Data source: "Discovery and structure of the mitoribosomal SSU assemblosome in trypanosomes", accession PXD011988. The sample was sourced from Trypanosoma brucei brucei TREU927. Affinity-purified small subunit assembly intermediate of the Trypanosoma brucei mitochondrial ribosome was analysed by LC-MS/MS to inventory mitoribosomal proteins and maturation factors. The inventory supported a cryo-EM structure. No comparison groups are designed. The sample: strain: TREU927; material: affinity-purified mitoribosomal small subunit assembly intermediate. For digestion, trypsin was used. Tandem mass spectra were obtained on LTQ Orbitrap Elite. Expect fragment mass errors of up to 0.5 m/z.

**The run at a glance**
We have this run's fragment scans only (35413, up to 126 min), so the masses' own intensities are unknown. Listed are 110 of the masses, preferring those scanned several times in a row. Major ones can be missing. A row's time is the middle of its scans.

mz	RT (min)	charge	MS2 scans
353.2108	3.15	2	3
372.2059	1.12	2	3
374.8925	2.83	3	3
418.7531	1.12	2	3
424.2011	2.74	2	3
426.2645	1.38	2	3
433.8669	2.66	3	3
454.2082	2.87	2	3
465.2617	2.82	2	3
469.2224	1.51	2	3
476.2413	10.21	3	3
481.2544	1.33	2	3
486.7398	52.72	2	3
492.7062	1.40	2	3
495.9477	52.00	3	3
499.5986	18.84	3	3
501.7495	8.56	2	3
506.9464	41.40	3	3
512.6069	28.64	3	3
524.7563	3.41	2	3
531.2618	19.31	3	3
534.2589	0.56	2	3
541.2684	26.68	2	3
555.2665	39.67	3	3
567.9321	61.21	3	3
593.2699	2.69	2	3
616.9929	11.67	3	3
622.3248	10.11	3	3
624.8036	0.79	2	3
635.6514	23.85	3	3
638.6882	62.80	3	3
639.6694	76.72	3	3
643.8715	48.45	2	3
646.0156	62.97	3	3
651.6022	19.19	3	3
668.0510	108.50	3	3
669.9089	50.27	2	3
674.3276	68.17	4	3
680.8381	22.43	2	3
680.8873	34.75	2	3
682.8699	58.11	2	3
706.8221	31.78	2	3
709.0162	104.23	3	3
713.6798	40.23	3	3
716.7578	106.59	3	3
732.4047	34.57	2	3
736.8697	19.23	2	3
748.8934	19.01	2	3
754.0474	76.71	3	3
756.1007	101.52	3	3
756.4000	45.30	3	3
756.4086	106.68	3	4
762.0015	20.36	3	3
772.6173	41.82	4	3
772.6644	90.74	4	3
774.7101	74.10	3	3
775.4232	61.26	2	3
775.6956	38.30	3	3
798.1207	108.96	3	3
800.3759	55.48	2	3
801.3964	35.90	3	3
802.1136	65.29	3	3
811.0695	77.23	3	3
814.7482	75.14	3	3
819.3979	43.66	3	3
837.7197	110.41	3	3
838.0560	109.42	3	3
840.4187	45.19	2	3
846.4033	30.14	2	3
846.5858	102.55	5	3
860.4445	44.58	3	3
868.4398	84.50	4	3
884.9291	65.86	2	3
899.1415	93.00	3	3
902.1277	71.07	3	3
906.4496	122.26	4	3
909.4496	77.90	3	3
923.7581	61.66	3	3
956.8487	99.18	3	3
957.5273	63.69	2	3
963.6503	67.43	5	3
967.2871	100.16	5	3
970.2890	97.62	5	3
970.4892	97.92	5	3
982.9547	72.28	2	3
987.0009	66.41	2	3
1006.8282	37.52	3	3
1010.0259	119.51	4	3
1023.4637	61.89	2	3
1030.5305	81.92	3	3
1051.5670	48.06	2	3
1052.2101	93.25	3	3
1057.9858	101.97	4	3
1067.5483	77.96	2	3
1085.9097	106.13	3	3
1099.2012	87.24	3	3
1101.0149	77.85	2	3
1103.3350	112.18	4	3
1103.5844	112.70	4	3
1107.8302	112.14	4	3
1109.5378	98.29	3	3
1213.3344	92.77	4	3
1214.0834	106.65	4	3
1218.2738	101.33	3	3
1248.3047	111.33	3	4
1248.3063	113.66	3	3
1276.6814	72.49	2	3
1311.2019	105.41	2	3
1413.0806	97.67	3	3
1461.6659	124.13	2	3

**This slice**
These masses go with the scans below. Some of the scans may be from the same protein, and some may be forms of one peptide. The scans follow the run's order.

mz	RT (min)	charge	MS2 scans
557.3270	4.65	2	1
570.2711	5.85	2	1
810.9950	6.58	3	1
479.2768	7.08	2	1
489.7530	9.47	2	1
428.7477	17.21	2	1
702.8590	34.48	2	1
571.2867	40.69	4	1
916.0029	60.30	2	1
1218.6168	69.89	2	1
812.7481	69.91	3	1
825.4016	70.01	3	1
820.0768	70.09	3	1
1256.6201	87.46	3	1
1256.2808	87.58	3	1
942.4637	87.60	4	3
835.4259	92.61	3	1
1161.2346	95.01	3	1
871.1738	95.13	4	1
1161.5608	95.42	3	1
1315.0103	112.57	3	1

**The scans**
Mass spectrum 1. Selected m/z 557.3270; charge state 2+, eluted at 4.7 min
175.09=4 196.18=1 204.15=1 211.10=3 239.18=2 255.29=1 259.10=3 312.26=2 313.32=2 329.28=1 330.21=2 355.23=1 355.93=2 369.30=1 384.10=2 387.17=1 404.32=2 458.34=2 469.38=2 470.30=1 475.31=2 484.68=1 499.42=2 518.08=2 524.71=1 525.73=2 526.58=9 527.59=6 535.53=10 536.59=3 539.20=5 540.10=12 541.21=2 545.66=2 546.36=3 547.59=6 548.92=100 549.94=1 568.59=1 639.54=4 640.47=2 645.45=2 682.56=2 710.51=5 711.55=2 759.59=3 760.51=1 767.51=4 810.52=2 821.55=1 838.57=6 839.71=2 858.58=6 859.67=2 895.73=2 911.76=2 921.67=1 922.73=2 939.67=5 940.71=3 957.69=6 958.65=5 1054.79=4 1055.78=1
Candidates:
1. RVVNVAAGATR (prob. 99%)
Protein: Uncharacterized protein (Tb04.5E12.590, Q580C5)
Matched peaks: y1 at 175.09, y5 at 475.31, y6 at 546.36, b6 at 639.54, b6 iso1 at 640.47, y7 at 645.45, b7 at 710.51, b7 iso1 at 711.55, y8 at 759.59, y8 iso1 at 760.51, b8 at 767.51, b9 at 838.57, b9 iso1 at 839.71, y9 at 858.58, y9 iso1 at 859.67, y10 at 957.69

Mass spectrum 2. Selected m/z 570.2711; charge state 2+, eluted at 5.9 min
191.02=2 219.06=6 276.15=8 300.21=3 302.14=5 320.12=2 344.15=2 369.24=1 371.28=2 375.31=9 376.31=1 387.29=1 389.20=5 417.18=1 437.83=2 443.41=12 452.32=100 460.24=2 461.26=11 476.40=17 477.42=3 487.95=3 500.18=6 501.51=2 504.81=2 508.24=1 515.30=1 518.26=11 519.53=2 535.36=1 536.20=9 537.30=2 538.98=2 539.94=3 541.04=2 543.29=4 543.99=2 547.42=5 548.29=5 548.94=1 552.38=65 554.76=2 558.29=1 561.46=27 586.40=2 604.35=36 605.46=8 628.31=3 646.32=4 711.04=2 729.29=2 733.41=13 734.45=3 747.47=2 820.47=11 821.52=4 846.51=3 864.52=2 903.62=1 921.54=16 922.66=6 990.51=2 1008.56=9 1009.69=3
Candidates:
1. MSTSEGATVTR (prob. 99%)
Protein: Uncharacterized protein (Tb04.5E12.590, Q580C5)
Matched peaks: b2 at 219.06, y2 at 276.15, b3-H2O at 302.14, y3 at 375.31, y3 iso1 at 376.31, b4-H2O at 389.20, y9-H2O 2+ at 452.32, y9 2+ at 461.26, y4 at 476.40, y4 iso1 at 477.42, y10 2+ at 504.81, b5-H2O at 518.26, b5 at 536.20, b5 iso1 at 537.30, y5 at 547.42, precursor-H2O 2+ at 561.46, y6-H2O at 586.40, y6 at 604.35, y6 iso1 at 605.46, b7-H2O at 646.32, y7 at 733.41, y7 iso1 at 734.45, y8 at 820.47, y8 iso1 at 821.52, b9-H2O at 846.51, y9 at 921.54, y9 iso1 at 922.66, y10 at 1008.56, y10 iso1 at 1009.69

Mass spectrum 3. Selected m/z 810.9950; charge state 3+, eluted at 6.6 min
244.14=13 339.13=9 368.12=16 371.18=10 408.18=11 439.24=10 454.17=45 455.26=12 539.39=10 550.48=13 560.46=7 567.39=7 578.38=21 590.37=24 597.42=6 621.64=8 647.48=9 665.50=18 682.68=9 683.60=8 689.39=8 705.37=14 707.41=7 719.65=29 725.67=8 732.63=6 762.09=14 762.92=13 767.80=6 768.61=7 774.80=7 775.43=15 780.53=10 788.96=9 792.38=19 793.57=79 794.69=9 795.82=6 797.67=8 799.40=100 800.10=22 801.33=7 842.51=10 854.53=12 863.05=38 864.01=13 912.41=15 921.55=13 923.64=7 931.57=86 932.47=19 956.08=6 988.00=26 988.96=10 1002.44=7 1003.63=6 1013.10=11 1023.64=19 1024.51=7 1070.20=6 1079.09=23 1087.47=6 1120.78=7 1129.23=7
Candidates:
1. EQQALHNC(+57.02)C(+57.02)C(+57.02)QC(+57.02)HDSLSQR (prob. 99%)
Protein: Uncharacterized protein (Tb10.61.2210, Q388F2)
Matched peaks: b3-H2O at 368.12, b4-H2O at 439.24, y5 at 590.37, b6-H2O at 689.39, y6 at 705.37, b6 at 707.41, y11 2+ or y17 3+ at 725.67, y7 at 842.51, y13 2+ at 863.05, b14-H2O 2+ at 912.41, b14 2+ at 921.55, y14 2+ at 931.57, b15-H2O 2+ at 956.08, y15 2+ at 988.00, y8 at 1002.44, y16 2+ at 1023.64, y17 2+ at 1087.47, b18 2+ at 1129.23

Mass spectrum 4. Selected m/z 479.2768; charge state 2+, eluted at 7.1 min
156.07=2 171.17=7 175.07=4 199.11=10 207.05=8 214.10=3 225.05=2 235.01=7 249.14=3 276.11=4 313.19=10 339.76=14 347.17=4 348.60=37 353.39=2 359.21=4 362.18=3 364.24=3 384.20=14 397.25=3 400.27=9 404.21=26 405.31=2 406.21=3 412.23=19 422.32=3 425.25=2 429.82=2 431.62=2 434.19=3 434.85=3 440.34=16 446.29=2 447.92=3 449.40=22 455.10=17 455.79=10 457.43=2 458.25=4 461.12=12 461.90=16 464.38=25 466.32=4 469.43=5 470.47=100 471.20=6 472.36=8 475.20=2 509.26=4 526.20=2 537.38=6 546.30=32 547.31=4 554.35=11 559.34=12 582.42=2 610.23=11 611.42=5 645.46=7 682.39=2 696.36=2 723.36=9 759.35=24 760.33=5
Compared with scan 1, this peptide measures about 156.10 Da lighter. Shared peaks include scan 1's y1, y5, y6 and y8. Moved by the same mass: scan 1's b7 to 554.35 (b6 here), b9 to 682.39 (b8 here).
Candidates:
1. VVNVAAGATR (prob. 99%)
Protein: Uncharacterized protein (Tb04.5E12.590, Q580C5)
Matched peaks: a2 at 171.17, y1 at 175.07, b2 at 199.11, y2 at 276.11, b3 at 313.19, y3 at 347.17, a4 at 384.20, y4 at 404.21, y4 iso1 at 405.31, b4 at 412.23, y5-NH3 at 458.25, b5-NH3 at 466.32, precursor-H2O 2+ at 470.47, y5 at 475.20, b6-NH3 at 537.38, y6 at 546.30, y6 iso1 at 547.31, b6 at 554.35, b8 at 682.39, y8 at 759.35, y8 iso1 at 760.33

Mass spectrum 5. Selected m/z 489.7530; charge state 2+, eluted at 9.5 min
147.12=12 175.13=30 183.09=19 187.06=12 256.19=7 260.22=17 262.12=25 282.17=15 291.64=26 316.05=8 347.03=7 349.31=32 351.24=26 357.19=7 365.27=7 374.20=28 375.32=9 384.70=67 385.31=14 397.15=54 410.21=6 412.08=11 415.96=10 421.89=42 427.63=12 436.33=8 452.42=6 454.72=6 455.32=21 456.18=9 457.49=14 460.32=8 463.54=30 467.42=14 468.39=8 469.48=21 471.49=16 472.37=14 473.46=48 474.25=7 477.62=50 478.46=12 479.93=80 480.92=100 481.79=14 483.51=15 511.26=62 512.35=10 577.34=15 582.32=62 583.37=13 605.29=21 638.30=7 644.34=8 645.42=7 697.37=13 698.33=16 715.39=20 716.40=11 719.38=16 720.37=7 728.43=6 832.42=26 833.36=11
Candidates:
1. (-17.03)-QVADAHNLK (prob. 99%)
Protein: Uncharacterized protein (Tb04.5E12.590, Q580C5)
Matched peaks: y1 at 147.12, a2 at 183.09, y4 2+ at 256.19, y2 at 260.22, b3 at 282.17, y5 2+ at 291.64, y6 2+ at 349.31, y3-NH3 at 357.19, y3 at 374.20, y3 iso1 at 375.32, y7 2+ at 384.70, b4 at 397.15, precursor-H2O 2+ at 480.92, y4 at 511.26, y4 iso1 at 512.35, y5 at 582.32, y5 iso1 at 583.37, b6 at 605.29, y6 at 697.37, b7 at 719.38, b7 iso1 at 720.37, b8 at 832.42, b8 iso1 at 833.36

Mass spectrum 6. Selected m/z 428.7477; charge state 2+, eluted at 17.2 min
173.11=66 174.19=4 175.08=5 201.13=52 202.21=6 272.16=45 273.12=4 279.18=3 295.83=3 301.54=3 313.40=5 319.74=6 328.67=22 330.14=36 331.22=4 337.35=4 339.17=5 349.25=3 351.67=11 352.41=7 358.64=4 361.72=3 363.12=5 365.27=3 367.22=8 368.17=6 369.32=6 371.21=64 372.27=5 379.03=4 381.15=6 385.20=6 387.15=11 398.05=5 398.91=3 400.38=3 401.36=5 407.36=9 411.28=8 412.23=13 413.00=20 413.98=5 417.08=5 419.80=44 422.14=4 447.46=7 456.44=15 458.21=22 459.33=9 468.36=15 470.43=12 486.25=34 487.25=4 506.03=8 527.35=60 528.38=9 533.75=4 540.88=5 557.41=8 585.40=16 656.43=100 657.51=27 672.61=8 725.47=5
Candidates:
1. SLEGVVPR (prob. 99%)
Protein: Uncharacterized protein (Tb04.5E12.590, Q580C5)
Matched peaks: a2 at 173.11, y1 at 175.08, b2 at 201.13, y2 at 272.16, y6 2+ at 328.67, b3 at 330.14, y3 at 371.21, y3 iso1 at 372.27, b4 at 387.15, precursor-H2O 2+ at 419.80, y4 at 470.43, b5 at 486.25, b5 iso1 at 487.25, y5 at 527.35, y5 iso1 at 528.38, b6 at 585.40, y6 at 656.43, y6 iso1 at 657.51

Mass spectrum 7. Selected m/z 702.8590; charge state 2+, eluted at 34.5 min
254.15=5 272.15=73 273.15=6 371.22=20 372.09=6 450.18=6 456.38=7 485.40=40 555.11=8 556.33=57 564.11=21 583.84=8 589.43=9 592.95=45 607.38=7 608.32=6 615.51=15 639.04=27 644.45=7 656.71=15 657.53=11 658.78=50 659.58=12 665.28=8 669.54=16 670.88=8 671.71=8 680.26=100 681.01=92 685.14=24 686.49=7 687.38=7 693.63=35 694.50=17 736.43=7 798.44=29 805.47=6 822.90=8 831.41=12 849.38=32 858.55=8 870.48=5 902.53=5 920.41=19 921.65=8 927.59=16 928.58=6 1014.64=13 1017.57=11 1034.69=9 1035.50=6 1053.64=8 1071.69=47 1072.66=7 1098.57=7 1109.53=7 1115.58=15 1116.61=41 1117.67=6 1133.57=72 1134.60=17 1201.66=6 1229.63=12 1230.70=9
Candidates:
1. GYLGSEEIANVPR (prob. 99%)
Protein: Uncharacterized protein (Tb04.5E12.590, Q580C5)
Matched peaks: y2-H2O at 254.15, y2 at 272.15, y3 at 371.22, y3 iso1 at 372.09, a5 at 450.18, y4 at 485.40, y5 at 556.33, y11-H2O 2+ at 583.84, y11 2+ at 592.95, b6 at 607.38, y6 at 669.54, precursor-H2O 2+ at 693.63, b7 at 736.43, y7 at 798.44, b8-H2O at 831.41, b8 at 849.38, b9-H2O at 902.53, b9 at 920.41, y8 at 927.59, y8 iso1 at 928.58, y9 at 1014.64, y10-H2O at 1053.64, y10 at 1071.69, y10 iso1 at 1072.66, b11-H2O at 1115.58, b11 at 1133.57, b11 iso1 at 1134.60

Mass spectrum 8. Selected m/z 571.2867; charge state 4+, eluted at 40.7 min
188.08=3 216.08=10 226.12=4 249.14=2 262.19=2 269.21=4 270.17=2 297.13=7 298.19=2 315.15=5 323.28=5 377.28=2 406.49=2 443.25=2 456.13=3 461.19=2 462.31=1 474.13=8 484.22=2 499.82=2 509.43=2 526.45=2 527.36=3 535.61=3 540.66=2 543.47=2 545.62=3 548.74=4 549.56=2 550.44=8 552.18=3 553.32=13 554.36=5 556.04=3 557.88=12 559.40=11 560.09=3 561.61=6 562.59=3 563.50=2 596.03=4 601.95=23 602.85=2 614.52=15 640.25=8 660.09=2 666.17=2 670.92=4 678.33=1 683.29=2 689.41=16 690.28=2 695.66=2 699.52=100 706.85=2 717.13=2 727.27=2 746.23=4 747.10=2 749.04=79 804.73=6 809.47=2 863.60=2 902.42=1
Candidates: no peptide assigned

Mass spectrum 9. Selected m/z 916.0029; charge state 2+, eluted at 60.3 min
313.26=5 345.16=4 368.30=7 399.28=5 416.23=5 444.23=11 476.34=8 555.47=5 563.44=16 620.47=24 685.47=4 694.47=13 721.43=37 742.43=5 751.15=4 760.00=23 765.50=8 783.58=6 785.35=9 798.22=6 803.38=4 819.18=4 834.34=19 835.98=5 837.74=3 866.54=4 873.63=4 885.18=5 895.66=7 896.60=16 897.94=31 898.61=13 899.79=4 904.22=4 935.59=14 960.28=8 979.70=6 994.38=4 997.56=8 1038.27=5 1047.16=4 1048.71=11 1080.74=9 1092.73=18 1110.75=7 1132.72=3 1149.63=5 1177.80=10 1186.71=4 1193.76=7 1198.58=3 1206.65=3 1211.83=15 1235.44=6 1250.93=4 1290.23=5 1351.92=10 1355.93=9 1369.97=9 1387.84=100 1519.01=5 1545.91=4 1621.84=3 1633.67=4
Candidates:
1. AAVAMPIELTLTGSSTLR (prob. 99%)
Protein: Uncharacterized protein (Tb04.5E12.590, Q580C5)
Matched peaks: b4 at 313.26, a5 at 416.23, b5 at 444.23, y4 at 476.34, y5 at 563.44, y6 at 620.47, y13-H2O 2+ at 685.47, y13 2+ at 694.47, y7 at 721.43, y14 2+ at 760.00, b8-H2O at 765.50, b8 at 783.58, b9 at 896.60, y9 at 935.59, b10-H2O at 979.70, b10 at 997.56, y10 at 1048.71, b11-H2O at 1092.73, b11 at 1110.75, y11 at 1177.80, b12-H2O at 1193.76, b12 at 1211.83, b14 at 1355.93, y13 at 1387.84, y14 at 1519.01

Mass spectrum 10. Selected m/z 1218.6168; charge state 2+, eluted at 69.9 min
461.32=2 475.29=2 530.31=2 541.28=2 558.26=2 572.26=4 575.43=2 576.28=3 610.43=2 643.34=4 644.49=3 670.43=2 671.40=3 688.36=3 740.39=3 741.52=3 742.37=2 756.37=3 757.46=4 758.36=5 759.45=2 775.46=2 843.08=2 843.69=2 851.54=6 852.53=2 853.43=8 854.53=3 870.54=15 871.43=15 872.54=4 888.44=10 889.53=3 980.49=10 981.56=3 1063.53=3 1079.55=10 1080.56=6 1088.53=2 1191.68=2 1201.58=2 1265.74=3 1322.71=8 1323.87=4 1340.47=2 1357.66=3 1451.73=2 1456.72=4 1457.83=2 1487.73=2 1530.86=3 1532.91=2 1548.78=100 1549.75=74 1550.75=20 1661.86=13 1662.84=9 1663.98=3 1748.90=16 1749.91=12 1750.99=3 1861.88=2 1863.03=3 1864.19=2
Candidates:
1. FLEANLSLPEGWVESSTTSLQK (prob. 99%)
Protein: Uncharacterized protein (Tb04.5E12.590, Q580C5)
Matched peaks: y4 at 475.29, b5 at 575.43, y5 at 576.28, b6-NH3 at 671.40, b6 at 688.36, b7-H2O at 757.46, b7-NH3 at 758.36, b7-NH3 iso1 at 759.45, b7 at 775.46, y8 at 851.54, y8 iso1 at 852.53, b8-H2O at 870.54, b8-NH3 at 871.43, b8-NH3 iso1 at 872.54, b8 at 888.44, b8 iso1 at 889.53, y9 at 980.49, y9 iso1 at 981.56, y10 at 1079.55, y10 iso1 at 1080.56, y11 at 1265.74, y12 at 1322.71, y12 iso1 at 1323.87, b12 at 1357.66, b13 at 1456.72, b13 iso1 at 1457.83, y14-H2O at 1530.86, y14 at 1548.78, y14 iso1 at 1549.75, y15 at 1661.86, y15 iso1 at 1662.84, y16 at 1748.90, y16 iso1 at 1749.91

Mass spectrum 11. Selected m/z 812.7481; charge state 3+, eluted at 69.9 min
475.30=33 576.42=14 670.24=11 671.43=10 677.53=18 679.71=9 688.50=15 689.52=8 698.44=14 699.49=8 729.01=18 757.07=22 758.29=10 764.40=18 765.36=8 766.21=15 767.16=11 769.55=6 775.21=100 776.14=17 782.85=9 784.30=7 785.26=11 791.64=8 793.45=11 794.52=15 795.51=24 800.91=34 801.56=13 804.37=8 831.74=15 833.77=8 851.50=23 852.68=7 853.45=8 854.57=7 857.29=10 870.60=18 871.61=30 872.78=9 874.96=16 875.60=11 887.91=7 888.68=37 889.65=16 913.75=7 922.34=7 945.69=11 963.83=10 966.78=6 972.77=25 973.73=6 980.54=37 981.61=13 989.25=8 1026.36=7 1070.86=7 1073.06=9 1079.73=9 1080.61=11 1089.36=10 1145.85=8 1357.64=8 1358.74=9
Same neutral mass as scan 10, in a different charge state and at about the same time. Recurring here: that scan's b6, b8, b12, y4, y5, y8, y9 and y10.
Candidates:
1. FLEANLSLPEGWVESSTTSLQK (prob. 90%)
Protein: Uncharacterized protein (Tb04.5E12.590, Q580C5)
Matched peaks: y4 at 475.30, y5 at 576.42, y6 at 677.53, b12 2+ at 679.71, b6 at 688.50, b6 iso1 at 689.52, b13 2+ at 729.01, y7 at 764.40, y7 iso1 at 765.36, y14 2+ at 775.21, b14 2+ at 793.45, y15 2+ at 831.74, y8 at 851.50, y8 iso1 at 852.68, b8-H2O at 870.60, b16-H2O 2+ at 871.61, y16 2+ at 874.96, b8 at 888.68, b8 iso1 at 889.65, b18-H2O 2+ at 972.77, y9 at 980.54, y10 at 1079.73, b12 at 1357.64

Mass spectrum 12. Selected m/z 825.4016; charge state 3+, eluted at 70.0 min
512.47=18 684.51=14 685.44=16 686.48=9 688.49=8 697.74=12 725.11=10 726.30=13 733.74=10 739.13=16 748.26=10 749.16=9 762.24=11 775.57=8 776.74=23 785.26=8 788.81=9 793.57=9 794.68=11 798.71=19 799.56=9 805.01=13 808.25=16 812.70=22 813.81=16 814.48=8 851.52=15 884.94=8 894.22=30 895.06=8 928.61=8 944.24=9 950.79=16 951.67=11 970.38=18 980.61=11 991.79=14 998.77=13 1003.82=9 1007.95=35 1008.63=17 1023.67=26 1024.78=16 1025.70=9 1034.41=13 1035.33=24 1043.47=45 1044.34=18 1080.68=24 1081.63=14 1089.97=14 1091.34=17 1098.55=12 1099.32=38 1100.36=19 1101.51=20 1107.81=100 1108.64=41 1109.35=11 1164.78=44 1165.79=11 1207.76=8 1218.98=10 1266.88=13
Candidates: no confident match

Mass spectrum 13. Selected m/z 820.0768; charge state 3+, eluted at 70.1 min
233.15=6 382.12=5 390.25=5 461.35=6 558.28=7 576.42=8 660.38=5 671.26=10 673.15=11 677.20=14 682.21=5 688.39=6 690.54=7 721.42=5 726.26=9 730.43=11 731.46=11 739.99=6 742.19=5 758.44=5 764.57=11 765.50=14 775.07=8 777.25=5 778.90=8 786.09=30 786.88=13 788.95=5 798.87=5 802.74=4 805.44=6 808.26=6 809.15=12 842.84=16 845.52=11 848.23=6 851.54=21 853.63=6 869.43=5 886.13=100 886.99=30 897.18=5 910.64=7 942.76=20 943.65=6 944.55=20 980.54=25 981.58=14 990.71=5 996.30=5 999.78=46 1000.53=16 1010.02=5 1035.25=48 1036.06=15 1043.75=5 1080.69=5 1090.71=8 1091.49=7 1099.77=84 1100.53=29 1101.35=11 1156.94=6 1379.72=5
Compared with scan 11, the neutral mass is about 21.99 Da heavier. The peaks in common include scan 11's b6, y5, y6, y7, y8 and y9. Shifted by that mass, divided by the ion's charge: that scan's b12 to 1379.72, b12 2+ to 690.54, b13 2+ to 739.99, y14 2+ to 786.09, y15 2+ to 842.84.
Candidates:
1. FLEANLSLPEGWVESSTTSLQK, carrying a sodium ion in place of a proton (+21.982 Da) at an undetermined site (prob. 90%)
Protein: Uncharacterized protein (Tb04.5E12.590, Q580C5)
Matched peaks: a2 at 233.15, b3 at 390.25, b4 at 461.35, y5 at 576.42, b6-NH3 at 671.26, y6 at 677.20, b6 at 688.39, b12 2+ at 690.54, b13 2+ at 739.99, b7-NH3 at 758.44, y7 at 764.57, y14 2+ at 786.09, y15 2+ at 842.84, b15 2+ at 848.23, y8 at 851.54, y16 2+ at 886.13, y17 2+ at 942.76, y9 at 980.54, y9 iso1 at 981.58, y18-H2O 2+ at 990.71, y18 2+ at 999.78, y19 2+ at 1035.25, y20-H2O 2+ at 1090.71, y20 2+ at 1099.77, b12 at 1379.72

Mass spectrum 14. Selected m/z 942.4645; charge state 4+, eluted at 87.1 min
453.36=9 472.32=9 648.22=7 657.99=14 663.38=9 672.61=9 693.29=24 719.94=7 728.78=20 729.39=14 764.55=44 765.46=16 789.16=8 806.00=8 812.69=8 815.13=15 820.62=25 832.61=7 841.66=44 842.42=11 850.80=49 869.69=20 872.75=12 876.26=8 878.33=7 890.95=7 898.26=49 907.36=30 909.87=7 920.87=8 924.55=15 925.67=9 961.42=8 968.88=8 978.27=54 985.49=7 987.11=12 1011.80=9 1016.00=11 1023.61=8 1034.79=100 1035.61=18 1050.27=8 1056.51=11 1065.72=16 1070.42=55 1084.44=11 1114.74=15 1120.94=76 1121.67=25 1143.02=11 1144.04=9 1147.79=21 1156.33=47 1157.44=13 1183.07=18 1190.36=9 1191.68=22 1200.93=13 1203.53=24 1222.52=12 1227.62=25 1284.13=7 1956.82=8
Candidates:
1. ERGEPPEEVC(+57.02)MAAATALC(+57.02)GVVTLSEGAHSAAVLLDR (prob. 90%)
Protein: Uncharacterized protein (Tb04.5E12.590, Q580C5)
Matched peaks: b4 at 472.32, b6-H2O at 648.22, b11 2+ at 657.99, y13 2+ at 663.38, b12 2+ at 693.29, b13 2+ at 728.78, b14 2+ at 764.55, b15 2+ at 815.13, b16 2+ at 850.80, y17 2+ at 869.69, y18 2+ at 898.26, b8-NH3 or b17 2+ at 907.36, b8 at 924.55, b8 iso1 at 925.67, y19 2+ at 978.27, b18 2+ at 987.11, b9 at 1023.61, y20 2+ or y30 3+ at 1034.79, y21 2+ at 1070.42, b21 2+ at 1114.74, y22 2+ at 1120.94, y23 2+ at 1156.33, y24 2+ at 1191.68, y25 2+ at 1227.62

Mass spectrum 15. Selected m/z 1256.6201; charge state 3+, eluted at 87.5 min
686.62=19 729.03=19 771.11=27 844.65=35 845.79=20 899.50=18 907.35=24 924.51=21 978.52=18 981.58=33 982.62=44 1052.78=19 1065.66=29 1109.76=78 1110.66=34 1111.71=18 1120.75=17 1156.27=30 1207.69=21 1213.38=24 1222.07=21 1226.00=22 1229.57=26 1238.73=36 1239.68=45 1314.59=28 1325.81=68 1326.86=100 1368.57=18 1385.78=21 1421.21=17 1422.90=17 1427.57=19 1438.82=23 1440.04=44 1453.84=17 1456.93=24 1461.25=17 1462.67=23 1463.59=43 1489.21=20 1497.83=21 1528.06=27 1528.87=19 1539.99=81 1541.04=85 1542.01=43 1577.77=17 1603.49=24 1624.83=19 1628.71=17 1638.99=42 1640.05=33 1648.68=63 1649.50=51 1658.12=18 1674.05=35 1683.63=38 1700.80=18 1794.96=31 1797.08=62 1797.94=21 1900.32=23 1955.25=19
Candidates:
1. ERGEPPEEVC(+57.02)MAAATALC(+57.02)GVVTLSEGAHSAAVLLDR as its M+1 isotope (prob. 90%)
Protein: Uncharacterized protein (Tb04.5E12.590, Q580C5)
Matched peaks: y6 at 686.62, b13 2+ at 729.03, y8 at 844.65, y8 iso1 at 845.79, b17 2+ or b8-NH3 at 907.35, b8 at 924.51, y9 at 981.58, y10 at 1052.78, y11 at 1109.76, y11 iso1 at 1110.66, y22 2+ at 1120.75, y23 2+ or b22-H2O 2+ at 1156.27, b23 2+ at 1222.07, y12 at 1238.73, b11 at 1314.59, y13 at 1325.81, b12-NH3 at 1368.57, b12 at 1385.78, y14 at 1438.82, b28 2+ at 1462.67, y15 at 1539.99, b30 2+ at 1541.04, b15 at 1628.71, y16 at 1638.99, y16 iso1 at 1640.05, y32 2+ at 1648.68, b33-H2O 2+ at 1674.05, y18 at 1794.96, b35 2+ at 1797.08, y19 at 1955.25

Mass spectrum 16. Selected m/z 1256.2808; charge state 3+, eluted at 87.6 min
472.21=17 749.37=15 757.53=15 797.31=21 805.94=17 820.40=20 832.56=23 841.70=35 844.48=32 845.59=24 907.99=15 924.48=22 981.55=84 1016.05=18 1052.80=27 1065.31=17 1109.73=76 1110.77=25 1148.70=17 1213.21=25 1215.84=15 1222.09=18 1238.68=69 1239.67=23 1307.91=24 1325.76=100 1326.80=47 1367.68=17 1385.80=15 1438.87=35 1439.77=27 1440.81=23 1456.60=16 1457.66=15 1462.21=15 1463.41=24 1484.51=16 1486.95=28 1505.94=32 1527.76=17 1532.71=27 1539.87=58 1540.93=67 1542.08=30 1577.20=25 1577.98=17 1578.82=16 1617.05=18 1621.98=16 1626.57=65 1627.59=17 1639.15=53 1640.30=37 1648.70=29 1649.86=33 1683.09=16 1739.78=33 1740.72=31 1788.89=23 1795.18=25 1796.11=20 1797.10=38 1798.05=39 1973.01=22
Candidates:
1. ERGEPPEEVC(+57.02)MAAATALC(+57.02)GVVTLSEGAHSAAVLLDR (prob. 99%)
Protein: Uncharacterized protein (Tb04.5E12.590, Q580C5)
Matched peaks: b4 at 472.21, y7 at 757.53, y8 at 844.48, b8 at 924.48, y9 at 981.55, y10 at 1052.80, b20 2+ at 1065.31, y11 at 1109.73, y11 iso1 at 1110.77, y12 at 1238.68, y12 iso1 at 1239.67, y13 at 1325.76, y13 iso1 at 1326.80, b12-H2O at 1367.68, b12 at 1385.80, y14 at 1438.87, y14 iso1 at 1439.77, b13 at 1456.60, b13 iso1 at 1457.66, b28 2+ at 1462.21, y29 2+ at 1486.95, b29 2+ at 1505.94, b14 at 1527.76, y15 at 1539.87, b31 2+ at 1577.20, y16-NH3 at 1621.98, b32 2+ at 1626.57, y16 at 1639.15, y16 iso1 at 1640.30, y32 2+ at 1648.70, b33 2+ at 1683.09, b34 2+ at 1739.78, y18 at 1795.18, y18 iso1 at 1796.11, b35 2+ at 1797.10, b18 at 1973.01

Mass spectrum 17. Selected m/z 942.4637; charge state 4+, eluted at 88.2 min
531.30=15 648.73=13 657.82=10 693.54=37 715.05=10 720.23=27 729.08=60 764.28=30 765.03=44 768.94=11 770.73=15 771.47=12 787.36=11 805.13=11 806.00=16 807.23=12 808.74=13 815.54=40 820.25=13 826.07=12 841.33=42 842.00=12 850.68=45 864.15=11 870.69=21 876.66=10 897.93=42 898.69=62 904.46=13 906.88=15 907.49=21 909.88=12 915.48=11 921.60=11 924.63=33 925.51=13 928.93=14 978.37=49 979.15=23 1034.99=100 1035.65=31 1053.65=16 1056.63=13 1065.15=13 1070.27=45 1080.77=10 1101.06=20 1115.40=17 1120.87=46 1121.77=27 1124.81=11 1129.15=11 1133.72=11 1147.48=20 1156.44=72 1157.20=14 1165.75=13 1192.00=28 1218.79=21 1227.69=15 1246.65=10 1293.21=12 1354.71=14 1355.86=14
The same precursor as scan 14. Shared peaks include that scan's b14 2+, b16 2+, y18 2+, y19 2+, y21 2+, y22 2+, y23 2+ and y24 2+.
Candidates:
1. ERGEPPEEVC(+57.02)MAAATALC(+57.02)GVVTLSEGAHSAAVLLDR (prob. 90%)
Protein: Uncharacterized protein (Tb04.5E12.590, Q580C5)
Matched peaks: b11 2+ at 657.82, b12 2+ at 693.54, b13 2+ at 729.08, b14 2+ at 764.28, b16 2+ at 850.68, y18 2+ at 897.93, b17 2+ at 906.88, b8 at 924.63, b8 iso1 at 925.51, y19 2+ at 978.37, y20 2+ or y30 3+ at 1034.99, b20 2+ at 1065.15, y21 2+ at 1070.27, y22 2+ at 1120.87, y23 2+ at 1156.44, y24 2+ at 1192.00

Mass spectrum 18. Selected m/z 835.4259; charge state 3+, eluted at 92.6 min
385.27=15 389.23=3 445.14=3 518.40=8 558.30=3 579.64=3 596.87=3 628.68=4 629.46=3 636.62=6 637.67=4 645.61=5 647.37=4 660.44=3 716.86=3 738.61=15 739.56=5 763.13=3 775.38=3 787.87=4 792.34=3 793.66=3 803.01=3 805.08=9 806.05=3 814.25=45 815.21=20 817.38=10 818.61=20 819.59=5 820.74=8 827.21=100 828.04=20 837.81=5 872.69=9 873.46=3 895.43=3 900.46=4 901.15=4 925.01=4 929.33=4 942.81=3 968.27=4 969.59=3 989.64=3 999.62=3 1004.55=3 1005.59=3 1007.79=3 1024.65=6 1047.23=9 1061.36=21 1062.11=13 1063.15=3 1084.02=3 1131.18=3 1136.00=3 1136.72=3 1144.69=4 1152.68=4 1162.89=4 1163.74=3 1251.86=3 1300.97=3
Candidates: unidentified

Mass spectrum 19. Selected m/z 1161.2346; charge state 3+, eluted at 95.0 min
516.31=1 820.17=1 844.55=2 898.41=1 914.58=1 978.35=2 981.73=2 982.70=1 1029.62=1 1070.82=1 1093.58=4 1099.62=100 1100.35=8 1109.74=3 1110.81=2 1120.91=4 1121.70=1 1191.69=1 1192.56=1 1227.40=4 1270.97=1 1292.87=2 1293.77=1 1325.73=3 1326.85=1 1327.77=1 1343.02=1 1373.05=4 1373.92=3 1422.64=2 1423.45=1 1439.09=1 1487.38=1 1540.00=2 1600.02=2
Candidates:
1. GEPPEEVC(+57.02)MAAATALC(+57.02)GVVTLSEGAHSAAVLLDR (prob. 90%)
Protein: Uncharacterized protein (Tb04.5E12.590, Q580C5)
Matched peaks: y32 3+ at 1099.62, b10 at 1100.35, y11 at 1109.74, y11 iso1 at 1110.81, y22 2+ at 1120.91, y25 2+ at 1227.40, y26 2+ at 1292.87, y27 2+ at 1373.05

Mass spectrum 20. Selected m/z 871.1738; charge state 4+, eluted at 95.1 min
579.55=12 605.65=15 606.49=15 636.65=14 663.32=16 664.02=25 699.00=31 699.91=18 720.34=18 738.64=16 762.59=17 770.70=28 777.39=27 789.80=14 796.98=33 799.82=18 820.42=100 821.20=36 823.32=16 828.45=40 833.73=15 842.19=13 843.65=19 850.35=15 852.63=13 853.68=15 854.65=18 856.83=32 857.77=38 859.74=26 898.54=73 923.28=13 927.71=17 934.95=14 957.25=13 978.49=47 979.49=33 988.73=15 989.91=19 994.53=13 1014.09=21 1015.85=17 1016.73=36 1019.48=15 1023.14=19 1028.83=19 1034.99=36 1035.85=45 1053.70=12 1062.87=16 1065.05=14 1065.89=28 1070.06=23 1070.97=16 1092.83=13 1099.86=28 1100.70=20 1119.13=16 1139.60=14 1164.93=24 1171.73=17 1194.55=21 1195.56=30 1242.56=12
Candidates:
1. GEPPEEVC(+57.02)MAAATALC(+57.02)GVVTLSEGAHSAAVLLDR (prob. 90%)
Protein: Uncharacterized protein (Tb04.5E12.590, Q580C5)
Matched peaks: b7-H2O or y14 2+ at 720.34, y19 2+ at 978.49, y20 2+ or y30 3+ at 1034.99, y21 2+ or b21-H2O 2+ at 1070.06, b12 at 1242.56

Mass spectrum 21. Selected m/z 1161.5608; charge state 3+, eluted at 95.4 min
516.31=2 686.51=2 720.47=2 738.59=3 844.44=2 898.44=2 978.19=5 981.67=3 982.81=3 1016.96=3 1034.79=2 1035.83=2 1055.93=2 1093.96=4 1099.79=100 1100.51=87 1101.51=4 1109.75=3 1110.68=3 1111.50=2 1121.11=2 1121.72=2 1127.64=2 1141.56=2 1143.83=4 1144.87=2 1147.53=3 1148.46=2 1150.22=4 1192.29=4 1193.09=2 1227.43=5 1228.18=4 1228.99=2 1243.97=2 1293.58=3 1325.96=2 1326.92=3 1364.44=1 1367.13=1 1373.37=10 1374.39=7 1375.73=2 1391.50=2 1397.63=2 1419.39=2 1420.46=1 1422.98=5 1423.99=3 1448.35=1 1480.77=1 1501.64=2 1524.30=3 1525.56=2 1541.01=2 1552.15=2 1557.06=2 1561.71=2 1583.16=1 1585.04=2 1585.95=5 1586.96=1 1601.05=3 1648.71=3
Candidates: unassigned

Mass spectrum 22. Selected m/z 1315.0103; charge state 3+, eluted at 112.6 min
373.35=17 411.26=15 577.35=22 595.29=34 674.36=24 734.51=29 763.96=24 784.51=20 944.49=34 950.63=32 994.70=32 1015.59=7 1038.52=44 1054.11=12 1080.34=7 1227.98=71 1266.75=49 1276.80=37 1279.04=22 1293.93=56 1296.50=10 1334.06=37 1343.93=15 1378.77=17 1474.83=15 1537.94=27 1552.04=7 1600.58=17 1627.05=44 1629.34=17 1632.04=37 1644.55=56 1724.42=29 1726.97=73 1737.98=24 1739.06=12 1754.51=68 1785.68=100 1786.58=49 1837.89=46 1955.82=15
Candidates: unassigned

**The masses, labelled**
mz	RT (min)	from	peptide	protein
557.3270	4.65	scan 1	RVVNVAAGATR	Tb04.5E12.590
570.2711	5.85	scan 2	MSTSEGATVTR	Tb04.5E12.590
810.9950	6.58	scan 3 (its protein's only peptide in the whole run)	EQQALHNC(+57.02)C(+57.02)C(+57.02)QC(+57.02)HDSLSQR	Uncharacterized protein (Q388F2) (rests on one peptide)
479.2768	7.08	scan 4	VVNVAAGATR	Tb04.5E12.590
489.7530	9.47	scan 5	(-17.03)-QVADAHNLK	Tb04.5E12.590
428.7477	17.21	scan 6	SLEGVVPR	Tb04.5E12.590
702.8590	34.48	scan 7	GYLGSEEIANVPR	Tb04.5E12.590
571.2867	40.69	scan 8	unlabelled	-
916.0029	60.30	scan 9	AAVAMPIELTLTGSSTLR	Tb04.5E12.590
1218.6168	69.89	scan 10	FLEANLSLPEGWVESSTTSLQK	Tb04.5E12.590
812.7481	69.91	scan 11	FLEANLSLPEGWVESSTTSLQK	Tb04.5E12.590
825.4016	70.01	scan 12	unlabelled	-
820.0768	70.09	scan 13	FLEANLSLPEGWVESSTTSLQK with a sodium ion in place of a proton (+21.982 Da) (unlocalised)	Tb04.5E12.590
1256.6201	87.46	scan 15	ERGEPPEEVC(+57.02)MAAATALC(+57.02)GVVTLSEGAHSAAVLLDR as its M+1 isotope	Tb04.5E12.590
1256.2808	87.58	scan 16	ERGEPPEEVC(+57.02)MAAATALC(+57.02)GVVTLSEGAHSAAVLLDR	Tb04.5E12.590
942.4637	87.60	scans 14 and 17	ERGEPPEEVC(+57.02)MAAATALC(+57.02)GVVTLSEGAHSAAVLLDR	Tb04.5E12.590
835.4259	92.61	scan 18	unlabelled	-
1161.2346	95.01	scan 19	GEPPEEVC(+57.02)MAAATALC(+57.02)GVVTLSEGAHSAAVLLDR	Tb04.5E12.590
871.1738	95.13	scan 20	GEPPEEVC(+57.02)MAAATALC(+57.02)GVVTLSEGAHSAAVLLDR	Tb04.5E12.590
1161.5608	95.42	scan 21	unlabelled	-
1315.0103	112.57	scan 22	unlabelled	-

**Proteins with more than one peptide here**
- Scans 1, 2, 4, 5, 6, 7, 9, 10, 11, 13, 14, 15, 16, 17, 19 and 20: 10 peptides of Uncharacterized protein (Tb04.5E12.590, Q580C5). These scans cover residues 5-15, 36-46, 61-90, 116-133, 137-158 and 180-215 of its 222 residues.